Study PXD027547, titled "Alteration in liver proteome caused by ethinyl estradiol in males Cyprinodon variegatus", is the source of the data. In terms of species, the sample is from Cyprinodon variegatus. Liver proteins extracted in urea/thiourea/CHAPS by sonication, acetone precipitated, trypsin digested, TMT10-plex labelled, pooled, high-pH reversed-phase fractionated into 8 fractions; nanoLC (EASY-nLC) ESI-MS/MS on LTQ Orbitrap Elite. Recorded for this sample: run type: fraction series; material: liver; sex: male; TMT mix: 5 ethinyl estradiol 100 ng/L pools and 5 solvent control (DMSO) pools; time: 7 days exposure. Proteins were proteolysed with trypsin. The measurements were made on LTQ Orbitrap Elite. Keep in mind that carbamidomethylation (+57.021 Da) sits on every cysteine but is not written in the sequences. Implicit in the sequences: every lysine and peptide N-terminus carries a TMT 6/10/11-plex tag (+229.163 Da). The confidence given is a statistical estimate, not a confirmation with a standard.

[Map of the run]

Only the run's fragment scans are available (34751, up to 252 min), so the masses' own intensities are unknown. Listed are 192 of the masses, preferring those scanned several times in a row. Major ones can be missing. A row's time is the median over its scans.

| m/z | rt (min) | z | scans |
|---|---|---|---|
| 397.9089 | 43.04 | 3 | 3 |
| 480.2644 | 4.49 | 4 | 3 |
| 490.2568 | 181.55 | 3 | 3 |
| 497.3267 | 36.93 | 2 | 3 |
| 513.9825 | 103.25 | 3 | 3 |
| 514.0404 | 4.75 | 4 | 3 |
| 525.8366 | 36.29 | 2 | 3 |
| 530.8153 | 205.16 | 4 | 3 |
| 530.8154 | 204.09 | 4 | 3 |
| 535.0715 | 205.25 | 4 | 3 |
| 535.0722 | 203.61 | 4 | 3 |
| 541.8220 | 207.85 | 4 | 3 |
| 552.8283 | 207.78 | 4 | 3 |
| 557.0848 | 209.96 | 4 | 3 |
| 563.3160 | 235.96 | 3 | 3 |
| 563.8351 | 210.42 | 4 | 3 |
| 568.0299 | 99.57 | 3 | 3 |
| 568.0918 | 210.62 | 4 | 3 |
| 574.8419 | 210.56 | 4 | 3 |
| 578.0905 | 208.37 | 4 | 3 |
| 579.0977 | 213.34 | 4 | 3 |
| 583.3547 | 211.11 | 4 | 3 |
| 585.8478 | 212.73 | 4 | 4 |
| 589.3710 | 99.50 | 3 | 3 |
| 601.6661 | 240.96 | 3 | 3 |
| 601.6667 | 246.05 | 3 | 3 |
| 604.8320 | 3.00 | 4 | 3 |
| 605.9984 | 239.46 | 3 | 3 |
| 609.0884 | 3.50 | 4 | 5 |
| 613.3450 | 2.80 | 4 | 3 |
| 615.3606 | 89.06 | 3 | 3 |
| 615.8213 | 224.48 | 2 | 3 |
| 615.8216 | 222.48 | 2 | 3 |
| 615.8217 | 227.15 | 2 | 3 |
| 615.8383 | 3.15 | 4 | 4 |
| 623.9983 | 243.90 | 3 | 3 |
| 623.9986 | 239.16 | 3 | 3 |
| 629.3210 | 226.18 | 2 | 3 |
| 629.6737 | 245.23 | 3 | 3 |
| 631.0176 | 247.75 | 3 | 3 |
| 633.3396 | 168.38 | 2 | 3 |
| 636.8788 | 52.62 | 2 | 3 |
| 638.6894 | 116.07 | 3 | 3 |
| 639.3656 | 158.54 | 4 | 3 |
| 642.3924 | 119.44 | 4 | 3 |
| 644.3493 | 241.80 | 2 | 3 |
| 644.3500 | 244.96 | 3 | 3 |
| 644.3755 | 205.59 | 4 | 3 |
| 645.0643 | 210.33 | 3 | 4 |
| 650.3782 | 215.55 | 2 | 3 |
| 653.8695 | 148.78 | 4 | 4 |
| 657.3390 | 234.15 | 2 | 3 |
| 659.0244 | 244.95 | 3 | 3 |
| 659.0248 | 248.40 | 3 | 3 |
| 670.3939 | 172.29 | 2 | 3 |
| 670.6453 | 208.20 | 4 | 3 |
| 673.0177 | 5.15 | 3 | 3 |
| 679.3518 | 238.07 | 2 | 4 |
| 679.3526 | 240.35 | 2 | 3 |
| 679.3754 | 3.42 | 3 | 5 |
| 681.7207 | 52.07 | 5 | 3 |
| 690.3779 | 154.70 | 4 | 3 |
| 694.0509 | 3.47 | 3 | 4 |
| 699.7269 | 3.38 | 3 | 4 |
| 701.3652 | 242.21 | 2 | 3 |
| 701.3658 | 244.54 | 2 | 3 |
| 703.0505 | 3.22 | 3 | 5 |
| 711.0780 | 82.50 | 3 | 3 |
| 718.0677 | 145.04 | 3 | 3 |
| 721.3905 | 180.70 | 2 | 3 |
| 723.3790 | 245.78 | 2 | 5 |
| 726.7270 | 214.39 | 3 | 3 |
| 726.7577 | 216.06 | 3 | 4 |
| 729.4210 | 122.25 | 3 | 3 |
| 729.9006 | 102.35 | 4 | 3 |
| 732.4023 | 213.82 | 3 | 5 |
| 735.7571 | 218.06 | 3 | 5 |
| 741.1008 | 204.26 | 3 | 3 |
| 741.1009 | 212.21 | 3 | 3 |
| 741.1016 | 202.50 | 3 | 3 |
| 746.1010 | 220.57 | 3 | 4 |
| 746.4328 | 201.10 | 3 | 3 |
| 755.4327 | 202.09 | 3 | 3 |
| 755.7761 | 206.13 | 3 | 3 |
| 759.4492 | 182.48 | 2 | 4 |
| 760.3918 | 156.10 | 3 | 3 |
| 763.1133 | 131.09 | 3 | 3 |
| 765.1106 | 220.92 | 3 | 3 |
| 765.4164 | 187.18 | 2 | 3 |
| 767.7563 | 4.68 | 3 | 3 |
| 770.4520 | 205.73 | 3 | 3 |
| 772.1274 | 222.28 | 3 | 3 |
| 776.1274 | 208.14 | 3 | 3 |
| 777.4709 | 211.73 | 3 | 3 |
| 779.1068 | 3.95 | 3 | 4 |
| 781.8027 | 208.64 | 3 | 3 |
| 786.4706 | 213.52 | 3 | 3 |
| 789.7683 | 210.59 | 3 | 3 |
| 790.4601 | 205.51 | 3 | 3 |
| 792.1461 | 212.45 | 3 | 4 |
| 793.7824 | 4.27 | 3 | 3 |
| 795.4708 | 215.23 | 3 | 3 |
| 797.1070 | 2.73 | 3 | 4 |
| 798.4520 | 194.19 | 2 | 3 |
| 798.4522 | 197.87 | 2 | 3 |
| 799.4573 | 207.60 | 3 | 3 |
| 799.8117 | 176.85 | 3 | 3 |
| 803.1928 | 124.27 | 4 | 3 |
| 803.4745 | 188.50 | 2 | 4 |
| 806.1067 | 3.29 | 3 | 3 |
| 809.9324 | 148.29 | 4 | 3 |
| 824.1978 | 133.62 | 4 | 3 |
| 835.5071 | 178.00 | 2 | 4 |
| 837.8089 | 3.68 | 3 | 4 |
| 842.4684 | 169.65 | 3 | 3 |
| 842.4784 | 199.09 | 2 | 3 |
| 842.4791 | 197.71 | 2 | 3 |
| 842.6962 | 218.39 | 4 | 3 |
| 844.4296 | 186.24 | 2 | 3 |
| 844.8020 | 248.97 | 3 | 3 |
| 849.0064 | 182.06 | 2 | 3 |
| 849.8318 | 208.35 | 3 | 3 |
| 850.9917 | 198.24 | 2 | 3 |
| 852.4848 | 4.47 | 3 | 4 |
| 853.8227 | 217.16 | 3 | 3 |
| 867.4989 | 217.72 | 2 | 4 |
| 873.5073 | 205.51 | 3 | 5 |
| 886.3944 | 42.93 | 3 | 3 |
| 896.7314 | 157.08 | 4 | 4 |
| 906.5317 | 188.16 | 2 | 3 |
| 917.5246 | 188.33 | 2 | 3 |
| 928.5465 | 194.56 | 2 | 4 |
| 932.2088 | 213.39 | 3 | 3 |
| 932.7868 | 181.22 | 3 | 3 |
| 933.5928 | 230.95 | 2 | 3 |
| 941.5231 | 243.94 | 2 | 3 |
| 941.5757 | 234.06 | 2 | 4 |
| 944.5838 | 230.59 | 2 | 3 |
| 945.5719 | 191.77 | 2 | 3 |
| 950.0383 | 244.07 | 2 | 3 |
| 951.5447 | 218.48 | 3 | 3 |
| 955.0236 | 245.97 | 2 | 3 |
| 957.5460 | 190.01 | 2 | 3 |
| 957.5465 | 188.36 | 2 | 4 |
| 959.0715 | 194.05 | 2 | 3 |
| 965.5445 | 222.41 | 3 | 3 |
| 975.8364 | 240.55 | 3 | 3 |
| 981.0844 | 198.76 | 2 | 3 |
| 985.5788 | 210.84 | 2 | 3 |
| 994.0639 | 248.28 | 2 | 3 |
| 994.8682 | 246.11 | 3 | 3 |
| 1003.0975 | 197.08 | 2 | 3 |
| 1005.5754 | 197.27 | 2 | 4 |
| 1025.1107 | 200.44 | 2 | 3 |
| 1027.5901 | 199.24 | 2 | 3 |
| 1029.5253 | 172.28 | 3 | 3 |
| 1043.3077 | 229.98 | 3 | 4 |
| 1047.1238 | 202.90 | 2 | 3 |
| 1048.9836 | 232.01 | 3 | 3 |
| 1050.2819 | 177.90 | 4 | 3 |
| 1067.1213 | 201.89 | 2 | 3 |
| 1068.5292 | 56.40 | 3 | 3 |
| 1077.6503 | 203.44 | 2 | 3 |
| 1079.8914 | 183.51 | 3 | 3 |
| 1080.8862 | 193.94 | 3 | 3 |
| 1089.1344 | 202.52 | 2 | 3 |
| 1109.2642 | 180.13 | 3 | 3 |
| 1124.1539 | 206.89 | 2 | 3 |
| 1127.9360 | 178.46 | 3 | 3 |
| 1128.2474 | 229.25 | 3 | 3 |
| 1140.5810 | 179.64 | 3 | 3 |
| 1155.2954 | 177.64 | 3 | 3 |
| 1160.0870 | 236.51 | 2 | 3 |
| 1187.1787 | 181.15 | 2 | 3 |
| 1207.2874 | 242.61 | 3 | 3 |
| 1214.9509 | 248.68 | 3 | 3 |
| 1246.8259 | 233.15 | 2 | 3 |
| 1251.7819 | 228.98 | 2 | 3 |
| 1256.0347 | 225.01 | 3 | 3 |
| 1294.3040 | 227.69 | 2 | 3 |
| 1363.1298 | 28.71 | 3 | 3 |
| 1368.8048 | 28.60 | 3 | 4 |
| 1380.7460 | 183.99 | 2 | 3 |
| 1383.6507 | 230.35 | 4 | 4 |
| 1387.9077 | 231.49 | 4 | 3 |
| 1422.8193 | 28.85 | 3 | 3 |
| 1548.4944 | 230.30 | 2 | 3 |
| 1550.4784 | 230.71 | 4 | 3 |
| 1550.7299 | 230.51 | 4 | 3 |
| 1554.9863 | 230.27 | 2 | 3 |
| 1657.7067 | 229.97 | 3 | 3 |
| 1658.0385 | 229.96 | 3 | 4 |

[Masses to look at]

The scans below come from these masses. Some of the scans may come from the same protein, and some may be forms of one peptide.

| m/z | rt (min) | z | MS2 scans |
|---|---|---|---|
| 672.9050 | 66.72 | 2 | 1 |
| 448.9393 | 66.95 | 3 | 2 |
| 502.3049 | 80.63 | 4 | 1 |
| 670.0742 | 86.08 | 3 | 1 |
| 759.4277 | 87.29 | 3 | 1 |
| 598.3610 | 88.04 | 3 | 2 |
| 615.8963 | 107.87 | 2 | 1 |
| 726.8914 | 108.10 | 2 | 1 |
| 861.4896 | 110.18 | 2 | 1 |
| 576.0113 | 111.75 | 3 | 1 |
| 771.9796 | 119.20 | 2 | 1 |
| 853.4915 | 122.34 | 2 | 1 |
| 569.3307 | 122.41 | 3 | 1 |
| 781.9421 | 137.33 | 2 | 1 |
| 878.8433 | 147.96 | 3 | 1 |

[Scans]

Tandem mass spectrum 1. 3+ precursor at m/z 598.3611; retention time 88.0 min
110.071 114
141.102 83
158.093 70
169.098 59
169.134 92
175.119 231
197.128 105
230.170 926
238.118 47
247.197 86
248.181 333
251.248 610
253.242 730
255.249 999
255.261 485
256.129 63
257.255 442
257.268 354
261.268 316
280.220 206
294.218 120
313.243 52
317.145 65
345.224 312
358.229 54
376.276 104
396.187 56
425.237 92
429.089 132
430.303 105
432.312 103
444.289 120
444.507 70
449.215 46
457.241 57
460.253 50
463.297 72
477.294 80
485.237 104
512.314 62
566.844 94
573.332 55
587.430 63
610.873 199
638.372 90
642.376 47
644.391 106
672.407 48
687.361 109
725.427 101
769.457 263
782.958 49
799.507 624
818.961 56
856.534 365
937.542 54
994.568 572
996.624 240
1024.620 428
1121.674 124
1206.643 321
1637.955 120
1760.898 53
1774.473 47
What each peak is: y(1) +R = 175.119, y(3) +AV = 345.224, y(4) +D = 460.253, y(5) +I = 573.332, y(6) +V = 672.407, y(7) +P = 769.457, y(9) +PA = 937.542, y(10) +G = 994.568, y(12) +PD = 1206.643, b(1) +K = 587.430, b(1)^2+ = 294.218, b(3) +PD = 799.507, b(4) +G = 856.534, b(5)^2+ +P = 477.294, b(6) +A = 1024.620, b(7) +P = 1121.674, b(8)^2+ +V = 610.873, y(1)-NH3 = 158.093, a(6) = 996.624, internal PVID = 425.237, whole tag = 230.170
Proposed sequence: KPDGPAPVIDAVR (prob. 0.99)
Source protein: Large ribosomal subunit protein uL15 (A0A3Q2D335)

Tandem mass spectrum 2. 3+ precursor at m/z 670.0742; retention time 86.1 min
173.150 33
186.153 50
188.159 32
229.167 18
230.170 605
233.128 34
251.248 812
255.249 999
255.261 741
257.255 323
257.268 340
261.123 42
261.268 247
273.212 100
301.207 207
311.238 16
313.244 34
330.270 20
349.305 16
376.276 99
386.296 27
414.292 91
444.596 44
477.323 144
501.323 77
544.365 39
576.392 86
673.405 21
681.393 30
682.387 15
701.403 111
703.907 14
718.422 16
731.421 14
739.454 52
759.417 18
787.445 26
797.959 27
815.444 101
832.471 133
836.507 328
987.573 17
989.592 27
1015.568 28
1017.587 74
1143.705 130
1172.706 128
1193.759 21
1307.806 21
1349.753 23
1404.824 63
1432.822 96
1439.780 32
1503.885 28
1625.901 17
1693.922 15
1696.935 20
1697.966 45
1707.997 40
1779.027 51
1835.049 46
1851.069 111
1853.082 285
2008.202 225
What each peak is: y(1) +K = 376.276, y(2) +T = 477.323, y(3) +V = 576.392, y(4) +Y = 739.454, y(5) +P = 836.507, y(6) +K = 1193.759, y(7) +N = 1307.806, y(10)^2+ +SAE = 797.959, y(11) +L = 1707.997, b(1) +A = 301.207, b(2) +L = 414.292, b(3) +S = 501.323, b(5) +AE = 701.403, b(6) +N = 815.444, b(7) +K = 1172.706, b(9) +PY = 1432.822, a(1) = 273.212, a(2) = 386.296, a(5) = 673.405, a(6) = 787.445, a(9) = 1404.824, precursor = 2008.202, whole tag = 230.170
Proposed sequence: ALSAENKPYVTK (prob. 0.99)
Source protein: EF-hand domain-containing protein (A0A3Q2FM16)

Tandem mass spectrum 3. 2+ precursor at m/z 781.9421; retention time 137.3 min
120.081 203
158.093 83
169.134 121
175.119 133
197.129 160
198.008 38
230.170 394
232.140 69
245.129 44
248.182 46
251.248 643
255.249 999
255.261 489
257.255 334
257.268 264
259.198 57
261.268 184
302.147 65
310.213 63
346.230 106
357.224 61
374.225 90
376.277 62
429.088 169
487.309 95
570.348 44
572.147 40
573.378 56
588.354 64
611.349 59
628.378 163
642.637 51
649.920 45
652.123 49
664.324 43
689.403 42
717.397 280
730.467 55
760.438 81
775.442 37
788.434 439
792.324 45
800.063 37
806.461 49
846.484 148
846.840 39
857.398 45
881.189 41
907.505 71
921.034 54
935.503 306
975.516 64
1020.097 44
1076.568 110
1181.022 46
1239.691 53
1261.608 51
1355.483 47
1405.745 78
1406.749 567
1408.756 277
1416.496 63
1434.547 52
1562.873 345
What each peak is: y(1) +R = 175.119, y(2) +G = 232.140, y(6) = 628.378, y(7) +F = 775.442, y(8) +A = 846.484, y(9) +E = 975.516, y(10) +T = 1076.568, b(2) +GS = 374.225, b(3) +L = 487.309, b(4) +T = 588.354, b(5) +E = 717.397, b(6) +A = 788.434, b(7) +F = 935.503, y(1)-NH3 = 158.093, y(3)-NH3 = 302.147, y(6)-NH3 = 611.349, b(4)-H2O = 570.348, a(1) = 259.198, a(2) = 346.230, a(5) = 689.403, a(6) = 760.438, a(7) = 907.505, precursor = 1562.873, internal PVL = 310.213, immonium F = 120.081, whole tag = 230.170
Proposed sequence: GSLTEAFPVLSGR (prob. 0.99)
Source protein: Tripeptidyl-peptidase 2 (A0A3Q2E5U4)

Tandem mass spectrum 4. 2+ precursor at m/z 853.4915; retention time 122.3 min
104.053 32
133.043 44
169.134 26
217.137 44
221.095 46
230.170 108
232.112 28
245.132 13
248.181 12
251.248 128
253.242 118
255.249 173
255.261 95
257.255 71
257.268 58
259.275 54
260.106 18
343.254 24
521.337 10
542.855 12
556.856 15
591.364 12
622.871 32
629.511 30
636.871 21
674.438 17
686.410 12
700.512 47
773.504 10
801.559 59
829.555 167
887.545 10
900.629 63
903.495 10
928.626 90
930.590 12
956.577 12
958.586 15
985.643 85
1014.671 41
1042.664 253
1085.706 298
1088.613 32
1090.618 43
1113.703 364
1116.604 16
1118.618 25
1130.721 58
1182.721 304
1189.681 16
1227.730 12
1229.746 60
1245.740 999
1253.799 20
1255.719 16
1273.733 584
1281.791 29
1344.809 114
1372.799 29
What each peak is: y(2) +MA = 221.095, b(1) +I = 343.254, b(2) +K = 700.512, b(3) +E = 829.555, b(4) +V = 928.626, b(5) +G = 985.643, b(6) +G = 1042.664, b(7) +A = 1113.703, b(8) +C = 1273.733, b(9) +V = 1372.799, b(8)-H2O = 1255.719, a(3) = 801.559, a(4) = 900.629, a(6) = 1014.671, a(7) = 1085.706, a(8) = 1245.740, a(9) = 1344.809, immonium M = 104.053, immonium C(cam) = 133.043, whole tag = 230.170
Proposed sequence: IKEVGGACVLMA (prob. 0.99)
Source protein: Large ribosomal subunit protein uL15 (A0A3Q2D335)

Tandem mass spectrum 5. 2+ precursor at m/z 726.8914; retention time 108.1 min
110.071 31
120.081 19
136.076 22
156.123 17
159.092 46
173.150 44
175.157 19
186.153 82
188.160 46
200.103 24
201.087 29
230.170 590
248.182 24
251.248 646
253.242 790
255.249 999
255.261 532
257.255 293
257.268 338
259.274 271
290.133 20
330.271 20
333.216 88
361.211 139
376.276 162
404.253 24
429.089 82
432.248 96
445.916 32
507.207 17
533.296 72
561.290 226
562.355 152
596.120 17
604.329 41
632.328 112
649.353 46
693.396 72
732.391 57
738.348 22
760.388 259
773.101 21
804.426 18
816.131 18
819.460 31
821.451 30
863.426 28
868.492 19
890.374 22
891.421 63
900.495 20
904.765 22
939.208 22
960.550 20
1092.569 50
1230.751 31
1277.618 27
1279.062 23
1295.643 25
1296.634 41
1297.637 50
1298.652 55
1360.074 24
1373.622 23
What each peak is: y(1) +K = 376.276, y(2) +W = 562.355, y(3) +M = 693.396, y(4) +Q = 821.451, y(7) +AEA = 1092.569, b(1) +M = 361.211, b(2) +A = 432.248, b(3) +E = 561.290, b(4) +A = 632.328, b(5) +Q = 760.388, b(6) +M = 891.421, y(4)-NH3 = 804.426, a(1) = 333.216, a(2) = 404.253, a(3) = 533.296, a(4) = 604.329, a(5) = 732.391, a(6) = 863.426, immonium W = 159.092, whole tag = 230.170
Proposed sequence: MAEAQMWK (prob. 0.99)
Source protein: Protein phosphatase 1 regulatory subunit 1B (A0A3Q2E908)

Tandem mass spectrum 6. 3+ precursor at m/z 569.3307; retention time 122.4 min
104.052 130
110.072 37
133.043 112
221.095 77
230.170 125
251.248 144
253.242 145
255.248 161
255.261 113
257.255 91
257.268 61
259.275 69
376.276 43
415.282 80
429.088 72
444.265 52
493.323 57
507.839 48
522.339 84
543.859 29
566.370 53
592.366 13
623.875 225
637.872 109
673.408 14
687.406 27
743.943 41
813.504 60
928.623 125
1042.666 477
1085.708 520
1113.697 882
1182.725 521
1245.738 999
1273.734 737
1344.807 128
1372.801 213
The same neutral mass as scan 4, at another charge and at about the same time. Shared peaks include that scan's b(4), b(6), b(7), b(8), b(9) and y(2).
What each peak is: y(2) +MA = 221.095, b(3)^2+ +IKE = 415.282, b(4) +V = 928.623, b(5)^2+ +G = 493.323, b(6) +G = 1042.666, b(7) +A = 1113.697, b(8) +C = 1273.734, b(9) +V = 1372.801, a(7) = 1085.708, a(8) = 1245.738, a(9) = 1344.807, immonium M = 104.052, immonium C(cam) = 133.043, whole tag = 230.170
Proposed sequence: IKEVGGACVLMA (prob. 0.99)
Source protein: Large ribosomal subunit protein uL15 (A0A3Q2D335)

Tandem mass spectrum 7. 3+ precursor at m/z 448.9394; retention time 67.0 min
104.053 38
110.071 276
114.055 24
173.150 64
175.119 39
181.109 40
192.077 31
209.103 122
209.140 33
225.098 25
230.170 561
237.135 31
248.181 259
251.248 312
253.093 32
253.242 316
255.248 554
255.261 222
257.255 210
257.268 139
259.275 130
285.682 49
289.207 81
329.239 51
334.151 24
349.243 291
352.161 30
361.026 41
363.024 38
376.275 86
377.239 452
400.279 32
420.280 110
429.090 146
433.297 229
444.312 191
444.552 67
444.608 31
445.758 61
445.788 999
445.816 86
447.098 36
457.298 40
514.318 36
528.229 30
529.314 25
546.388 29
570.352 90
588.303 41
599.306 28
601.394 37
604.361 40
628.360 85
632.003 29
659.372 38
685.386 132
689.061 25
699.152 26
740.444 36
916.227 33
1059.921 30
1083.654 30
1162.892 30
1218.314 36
What each peak is: y(1) +K = 376.275, y(2) +G = 433.297, y(5) +GGG = 604.361, b(1) +V = 329.239, b(2) +Q = 457.298, b(3) +G = 514.318, b(4) +N = 628.360, whole tag = 230.170
Proposed sequence: VQGNLGGGGK (prob. 0.90)
Source protein: Ganglioside GM2 activator (A0A3Q2DX92)

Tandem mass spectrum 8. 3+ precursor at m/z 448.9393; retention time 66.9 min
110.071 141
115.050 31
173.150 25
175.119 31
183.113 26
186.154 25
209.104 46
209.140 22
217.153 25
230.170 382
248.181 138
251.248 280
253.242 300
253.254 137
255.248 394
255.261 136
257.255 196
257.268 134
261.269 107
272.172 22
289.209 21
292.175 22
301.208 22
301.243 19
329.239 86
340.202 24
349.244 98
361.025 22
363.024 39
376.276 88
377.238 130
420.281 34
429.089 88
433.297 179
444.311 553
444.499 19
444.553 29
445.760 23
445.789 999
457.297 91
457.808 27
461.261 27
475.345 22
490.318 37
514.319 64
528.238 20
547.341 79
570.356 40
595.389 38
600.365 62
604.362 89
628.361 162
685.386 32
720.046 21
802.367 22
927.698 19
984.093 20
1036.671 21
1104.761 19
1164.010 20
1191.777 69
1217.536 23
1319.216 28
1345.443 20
The same precursor as scan 7 and at about the same time. Shared peaks include that scan's b(1), b(2), b(3), b(4), y(1), y(2) and y(5).
What each peak is: y(1) +K = 376.276, y(2) +G = 433.297, y(2)^2+ = 217.153, y(3) +G = 490.318, y(4) +G = 547.341, y(5) +G = 604.362, b(1) +V = 329.239, b(2) +Q = 457.297, b(3) +G = 514.319, b(4) +N = 628.361, a(1) = 301.243, a(4) = 600.365, whole tag = 230.170
Proposed sequence: VQGNLGGGGK (prob. 0.90)
Source protein: Ganglioside GM2 activator (A0A3Q2DX92)

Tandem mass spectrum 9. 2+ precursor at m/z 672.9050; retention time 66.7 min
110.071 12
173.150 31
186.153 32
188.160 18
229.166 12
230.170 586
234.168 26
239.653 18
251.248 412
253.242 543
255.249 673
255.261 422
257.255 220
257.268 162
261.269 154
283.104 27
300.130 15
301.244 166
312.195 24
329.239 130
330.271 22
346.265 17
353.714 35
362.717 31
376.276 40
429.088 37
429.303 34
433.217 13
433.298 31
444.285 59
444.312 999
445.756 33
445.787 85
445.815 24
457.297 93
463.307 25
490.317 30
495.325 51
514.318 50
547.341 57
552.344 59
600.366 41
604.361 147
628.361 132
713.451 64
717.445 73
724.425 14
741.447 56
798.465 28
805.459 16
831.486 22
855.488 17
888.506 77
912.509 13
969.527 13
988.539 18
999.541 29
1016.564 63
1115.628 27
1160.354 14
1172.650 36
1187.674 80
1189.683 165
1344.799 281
Same neutral mass as scan 8, in a different charge state and at about the same time. Shared peaks include scan 8's b(2), b(3), b(4), y(1), y(2), y(3), y(4) and y(5).
What each peak is: y(1) +K = 376.276, y(2) +G = 433.298, y(3) +G = 490.317, y(4) +G = 547.341, y(5) +G = 604.361, y(6) +L = 717.445, y(7) +N = 831.486, y(8) +G = 888.506, y(9) +Q = 1016.564, b(1) +V = 329.239, b(2) +Q = 457.297, b(3) +G = 514.318, b(4) +N = 628.361, b(5) +L = 741.447, b(6) +G = 798.465, b(7) +G = 855.488, b(8) +G = 912.509, b(9) +G = 969.527, y(9)-NH3 = 999.541, b(5)-NH3 = 724.425, a(1) = 301.244, a(2) = 429.303, a(4) = 600.366, a(5) = 713.451, precursor = 1344.799, whole tag = 230.170
Proposed sequence: VQGNLGGGGK (prob. 0.99)
Source protein: Ganglioside GM2 activator (A0A3Q2DX92)

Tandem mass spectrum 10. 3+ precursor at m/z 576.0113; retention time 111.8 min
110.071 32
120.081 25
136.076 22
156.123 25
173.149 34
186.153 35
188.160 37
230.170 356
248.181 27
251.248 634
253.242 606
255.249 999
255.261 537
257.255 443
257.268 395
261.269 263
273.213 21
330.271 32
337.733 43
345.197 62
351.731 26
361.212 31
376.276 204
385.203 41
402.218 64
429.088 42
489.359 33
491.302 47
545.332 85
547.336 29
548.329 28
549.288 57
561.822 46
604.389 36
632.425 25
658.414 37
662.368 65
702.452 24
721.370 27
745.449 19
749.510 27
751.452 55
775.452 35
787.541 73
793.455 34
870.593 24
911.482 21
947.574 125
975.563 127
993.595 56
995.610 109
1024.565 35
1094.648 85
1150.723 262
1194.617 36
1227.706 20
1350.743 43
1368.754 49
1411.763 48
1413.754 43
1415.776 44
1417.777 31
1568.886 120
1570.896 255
What each peak is: y(1) +K = 376.276, y(2) +D = 491.302, y(3) +L = 604.389, y(4) +F = 751.452, y(5) +C = 911.482, y(6) +L = 1024.565, b(1) +D = 345.197, b(2) +K = 702.452, b(2)^2+ = 351.731, b(4) +LC = 975.563, b(5)^2+ +F = 561.822, b(7) +LD = 1350.743, a(3) = 787.541, a(4) = 947.574, immonium F = 120.081, whole tag = 230.170
Proposed sequence: DKLCFLDK (prob. 0.90)
Source protein: Very-long-chain enoyl-CoA reductase (A0A3Q2DYF0)

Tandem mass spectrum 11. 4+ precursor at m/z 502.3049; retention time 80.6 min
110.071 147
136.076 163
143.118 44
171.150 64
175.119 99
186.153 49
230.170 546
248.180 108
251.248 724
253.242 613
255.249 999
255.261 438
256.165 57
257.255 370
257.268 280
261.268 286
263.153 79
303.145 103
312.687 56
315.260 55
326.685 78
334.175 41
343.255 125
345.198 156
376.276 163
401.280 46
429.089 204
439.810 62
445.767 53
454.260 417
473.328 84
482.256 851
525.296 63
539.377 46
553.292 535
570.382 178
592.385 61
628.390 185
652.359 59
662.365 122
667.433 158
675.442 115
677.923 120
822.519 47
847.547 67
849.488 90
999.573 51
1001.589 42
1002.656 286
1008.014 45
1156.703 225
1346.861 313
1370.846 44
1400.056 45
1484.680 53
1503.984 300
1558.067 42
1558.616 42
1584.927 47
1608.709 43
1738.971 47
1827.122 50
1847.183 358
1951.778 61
What each peak is: y(1) +K = 376.276, y(2) +P = 473.328, y(3) +P = 570.382, y(4) +P = 667.433, y(8) = 1156.703, y(9)^2+ +V = 628.390, y(10)^2+ +V = 677.923, b(1) +D = 345.198, b(2) +H = 482.256, b(3) +A = 553.292, b(4) +V = 652.359, b(4)^2+ = 326.685, b(7)^2+ +VVG = 454.260, a(3) = 525.296, internal VVG = 256.165, internal GIY = 334.175, immonium H = 110.071, immonium Y = 136.076, whole tag = 230.170
Proposed sequence: DHAVVVGIYRPPPK (prob. 0.99)
Source protein: rRNA 2'-O-methyltransferase fibrillarin (A0A3Q2D3R7)

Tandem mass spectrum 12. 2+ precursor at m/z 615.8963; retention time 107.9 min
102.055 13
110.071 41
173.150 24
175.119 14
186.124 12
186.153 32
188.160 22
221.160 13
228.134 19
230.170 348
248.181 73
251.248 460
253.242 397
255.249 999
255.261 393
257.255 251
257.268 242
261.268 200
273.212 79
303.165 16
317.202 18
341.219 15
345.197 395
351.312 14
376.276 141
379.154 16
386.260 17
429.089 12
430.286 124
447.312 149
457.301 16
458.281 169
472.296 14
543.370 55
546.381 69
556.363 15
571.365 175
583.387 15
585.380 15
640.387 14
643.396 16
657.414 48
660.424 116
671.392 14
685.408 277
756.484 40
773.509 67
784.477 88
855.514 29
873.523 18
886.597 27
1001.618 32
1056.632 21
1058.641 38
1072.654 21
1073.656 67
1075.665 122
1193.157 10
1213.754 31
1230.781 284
What each peak is: y(1) +K = 376.276, y(2) +A = 447.312, y(3) +V = 546.381, y(4) +N = 660.424, y(5) +L = 773.509, y(6) +L = 886.597, b(1) +D = 345.197, b(2) +L = 458.281, b(3) +L = 571.365, b(4) +N = 685.408, b(5) +V = 784.477, b(6) +A = 855.514, y(4)-NH3 = 643.396, y(5)-NH3 = 756.484, a(1) = 317.202, a(2) = 430.286, a(3) = 543.370, a(4) = 657.414, precursor = 1230.781, internal LLN = 341.219, whole tag = 230.170
Proposed sequence: DLLNVAK (prob. 0.99)
Source protein: rRNA 2'-O-methyltransferase fibrillarin (A0A3Q2D3R7)

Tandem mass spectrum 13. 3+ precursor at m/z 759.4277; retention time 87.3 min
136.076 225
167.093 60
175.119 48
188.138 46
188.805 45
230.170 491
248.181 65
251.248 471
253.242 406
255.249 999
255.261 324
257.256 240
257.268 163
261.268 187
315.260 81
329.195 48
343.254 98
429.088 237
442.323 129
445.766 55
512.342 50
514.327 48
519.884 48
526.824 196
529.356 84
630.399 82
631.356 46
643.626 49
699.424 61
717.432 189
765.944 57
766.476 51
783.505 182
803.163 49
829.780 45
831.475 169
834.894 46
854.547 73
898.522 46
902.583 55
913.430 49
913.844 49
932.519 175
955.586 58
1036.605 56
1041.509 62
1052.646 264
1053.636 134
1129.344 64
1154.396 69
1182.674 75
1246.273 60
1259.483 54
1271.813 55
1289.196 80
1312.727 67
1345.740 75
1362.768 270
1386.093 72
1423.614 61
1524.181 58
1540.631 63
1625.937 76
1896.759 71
What each peak is: y(1) +R = 175.119, y(5) = 783.505, y(6) +A = 854.547, y(7) +T = 955.586, y(8) +P = 1052.646, y(8)^2+ = 526.824, b(1) +L = 343.254, b(2) +V = 442.323, b(3) +S = 529.356, b(4) +T = 630.399, b(5) +S = 717.432, b(6) +N = 831.475, b(7) +T = 932.519, y(5)-NH3 = 766.476, b(5)-H2O = 699.424, a(1) = 315.260, internal PGK = 512.342, immonium Y = 136.076, whole tag = 230.170
Proposed sequence: LVSTSNTYEPTAPGKPR (prob. 0.99)
Source protein: Thiamine pyrophosphokinase (A0A3Q2DNR6)

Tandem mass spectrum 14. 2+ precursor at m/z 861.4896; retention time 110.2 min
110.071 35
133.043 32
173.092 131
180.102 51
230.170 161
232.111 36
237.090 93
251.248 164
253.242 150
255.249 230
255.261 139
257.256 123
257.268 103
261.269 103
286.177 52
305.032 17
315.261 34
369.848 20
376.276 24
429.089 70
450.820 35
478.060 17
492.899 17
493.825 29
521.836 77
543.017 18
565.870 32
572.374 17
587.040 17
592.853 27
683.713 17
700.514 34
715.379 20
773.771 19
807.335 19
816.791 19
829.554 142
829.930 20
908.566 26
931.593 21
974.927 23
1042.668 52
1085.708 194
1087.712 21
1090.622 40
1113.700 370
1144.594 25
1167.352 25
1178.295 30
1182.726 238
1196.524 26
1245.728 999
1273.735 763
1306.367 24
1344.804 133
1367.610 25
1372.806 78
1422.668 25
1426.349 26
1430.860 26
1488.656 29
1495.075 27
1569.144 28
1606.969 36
Against scan 6, this peptide measures about 15.99 Da heavier. Shared peaks include scan 6's b(6), b(7), b(8) and b(9). Moved by the same mass: scan 6's y(2) to 237.090.
What each peak is: y(2) +M(+15.99)A = 237.090, b(2) +IK = 700.514, b(3) +E = 829.554, b(6) +VGG = 1042.668, b(6)^2+ = 521.836, b(7) +A = 1113.700, b(8) +C = 1273.735, b(9) +V = 1372.806, y(2)-CH4SO = 173.092, y(3)-CH4SO = 286.177, a(1) = 315.261, a(7) = 1085.708, a(9) = 1344.804, immonium C(cam) = 133.043, whole tag = 230.170
Proposed sequence: IKEVGGACVLM(+15.99)A (prob. 0.99)
Source protein: Large ribosomal subunit protein uL15 (A0A3Q2D335)

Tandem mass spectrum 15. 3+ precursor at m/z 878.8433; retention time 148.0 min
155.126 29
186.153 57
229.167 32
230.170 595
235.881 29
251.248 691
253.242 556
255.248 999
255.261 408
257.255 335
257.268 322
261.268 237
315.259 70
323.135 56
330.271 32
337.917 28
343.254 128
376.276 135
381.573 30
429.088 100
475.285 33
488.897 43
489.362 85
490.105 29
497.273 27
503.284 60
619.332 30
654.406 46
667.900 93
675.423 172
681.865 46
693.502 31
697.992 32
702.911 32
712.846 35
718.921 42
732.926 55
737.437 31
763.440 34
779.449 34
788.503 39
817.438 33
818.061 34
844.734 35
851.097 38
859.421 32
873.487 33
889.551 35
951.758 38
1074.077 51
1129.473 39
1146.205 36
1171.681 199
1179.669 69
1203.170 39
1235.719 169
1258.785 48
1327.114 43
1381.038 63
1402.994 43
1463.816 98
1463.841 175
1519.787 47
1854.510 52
What each peak is: y(1) +K = 376.276, y(2) +I = 489.362, y(4) +GE = 675.423, y(5) +I = 788.503, y(6) +T = 889.551, y(9) +PNA = 1171.681, b(1) +L = 343.254, b(2) +C = 503.284, b(4) +FL = 763.440, b(6) +DK = 1235.719, b(7)^2+ +V = 667.900, b(8) +E = 1463.841, b(11)^2+ +PNA = 873.487, a(1) = 315.259, a(2) = 475.285, whole tag = 230.170
Proposed sequence: LCFLDKVEPNATIGEIK (prob. 0.99)
Source protein: Very-long-chain enoyl-CoA reductase (A0A3Q2DYF0)

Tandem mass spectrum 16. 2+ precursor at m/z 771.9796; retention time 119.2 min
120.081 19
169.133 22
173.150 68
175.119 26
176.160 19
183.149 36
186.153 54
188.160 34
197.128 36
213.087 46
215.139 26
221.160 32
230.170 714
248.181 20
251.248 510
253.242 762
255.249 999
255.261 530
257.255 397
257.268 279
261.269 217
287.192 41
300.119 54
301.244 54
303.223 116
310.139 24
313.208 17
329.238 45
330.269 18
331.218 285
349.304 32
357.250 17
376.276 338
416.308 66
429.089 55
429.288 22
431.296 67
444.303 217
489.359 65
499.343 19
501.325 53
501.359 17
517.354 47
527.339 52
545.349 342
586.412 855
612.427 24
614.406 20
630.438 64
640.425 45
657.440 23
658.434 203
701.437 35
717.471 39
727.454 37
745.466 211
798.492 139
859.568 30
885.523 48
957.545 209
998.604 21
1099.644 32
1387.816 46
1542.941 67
What each peak is: y(1) +K = 376.276, y(2) +I = 489.359, y(3) +P = 586.412, y(4) +D = 701.437, y(5) +P = 798.492, y(6) +S = 885.523, y(7) +L = 998.604, b(1) +T = 331.218, b(2) +L = 444.303, b(3) +T = 545.349, b(4) +L = 658.434, b(5) +S = 745.466, b(7) +PD = 957.545, b(3)-H2O = 527.339, b(4)-H2O = 640.425, b(5)-H2O = 727.454, a(1) = 303.223, a(2) = 416.308, a(3) = 517.354, a(4) = 630.438, a(5) = 717.471, precursor = 1542.941, internal SPD = 300.119, internal PDP = 310.139, whole tag = 230.170
Proposed sequence: TLTLSPDPIK (prob. 0.99)
Source protein: Ganglioside GM2 activator (A0A3Q2DX92)

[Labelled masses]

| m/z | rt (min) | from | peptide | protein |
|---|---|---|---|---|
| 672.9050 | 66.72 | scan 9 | VQGNLGGGGK | Ganglioside GM2 activator (A0A3Q2DX92) |
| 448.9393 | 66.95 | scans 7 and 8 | VQGNLGGGGK | Ganglioside GM2 activator (A0A3Q2DX92) |
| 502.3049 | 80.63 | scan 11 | DHAVVVGIYRPPPK | rRNA 2'-O-methyltransferase fibrillarin (A0A3Q2D3R7) |
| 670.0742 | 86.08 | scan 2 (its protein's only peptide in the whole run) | ALSAENKPYVTK | EF-hand domain-containing protein (A0A3Q2FM16) (rests on one peptide) |
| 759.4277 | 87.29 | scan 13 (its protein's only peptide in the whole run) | LVSTSNTYEPTAPGKPR | Thiamine pyrophosphokinase (A0A3Q2DNR6) (rests on one peptide) |
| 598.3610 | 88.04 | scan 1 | KPDGPAPVIDAVR | Large ribosomal subunit protein uL15 (A0A3Q2D335) |
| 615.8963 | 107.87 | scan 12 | DLLNVAK | rRNA 2'-O-methyltransferase fibrillarin (A0A3Q2D3R7) |
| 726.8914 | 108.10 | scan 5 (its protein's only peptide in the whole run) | MAEAQMWK | Protein phosphatase 1 regulatory subunit 1B (A0A3Q2E908) (rests on one peptide) |
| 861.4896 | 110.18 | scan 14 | IKEVGGACVLM(+15.99)A | Large ribosomal subunit protein uL15 (A0A3Q2D335) |
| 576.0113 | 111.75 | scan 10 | DKLCFLDK | Very-long-chain enoyl-CoA reductase (A0A3Q2DYF0) |
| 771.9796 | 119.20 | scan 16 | TLTLSPDPIK | Ganglioside GM2 activator (A0A3Q2DX92) |
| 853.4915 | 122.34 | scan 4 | IKEVGGACVLMA | Large ribosomal subunit protein uL15 (A0A3Q2D335) |
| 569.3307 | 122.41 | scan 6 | IKEVGGACVLMA | Large ribosomal subunit protein uL15 (A0A3Q2D335) |
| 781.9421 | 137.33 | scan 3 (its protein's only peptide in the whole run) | GSLTEAFPVLSGR | Tripeptidyl-peptidase 2 (A0A3Q2E5U4) (rests on one peptide) |
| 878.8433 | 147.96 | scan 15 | LCFLDKVEPNATIGEIK | Very-long-chain enoyl-CoA reductase (A0A3Q2DYF0) |

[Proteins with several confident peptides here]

- Scans 1, 4, 6 and 14: 2 peptides of Large ribosomal subunit protein uL15 (A0A3Q2D335). These scans cover residues 93-105 and 137-148 of its 148 residues.
- Scans 7, 8, 9 and 16: 2 peptides of Ganglioside GM2 activator (A0A3Q2DX92). These scans cover residues 56-65 and 176-185 of its 199 residues.
- Scans 10 and 15: 2 peptides of Very-long-chain enoyl-CoA reductase (A0A3Q2DYF0). These scans cover residues 15-33 of its 296 residues.
- Scans 11 and 12: 2 peptides of rRNA 2'-O-methyltransferase fibrillarin (A0A3Q2D3R7). These scans cover residues 193-199 and 299-312 of its 315 residues.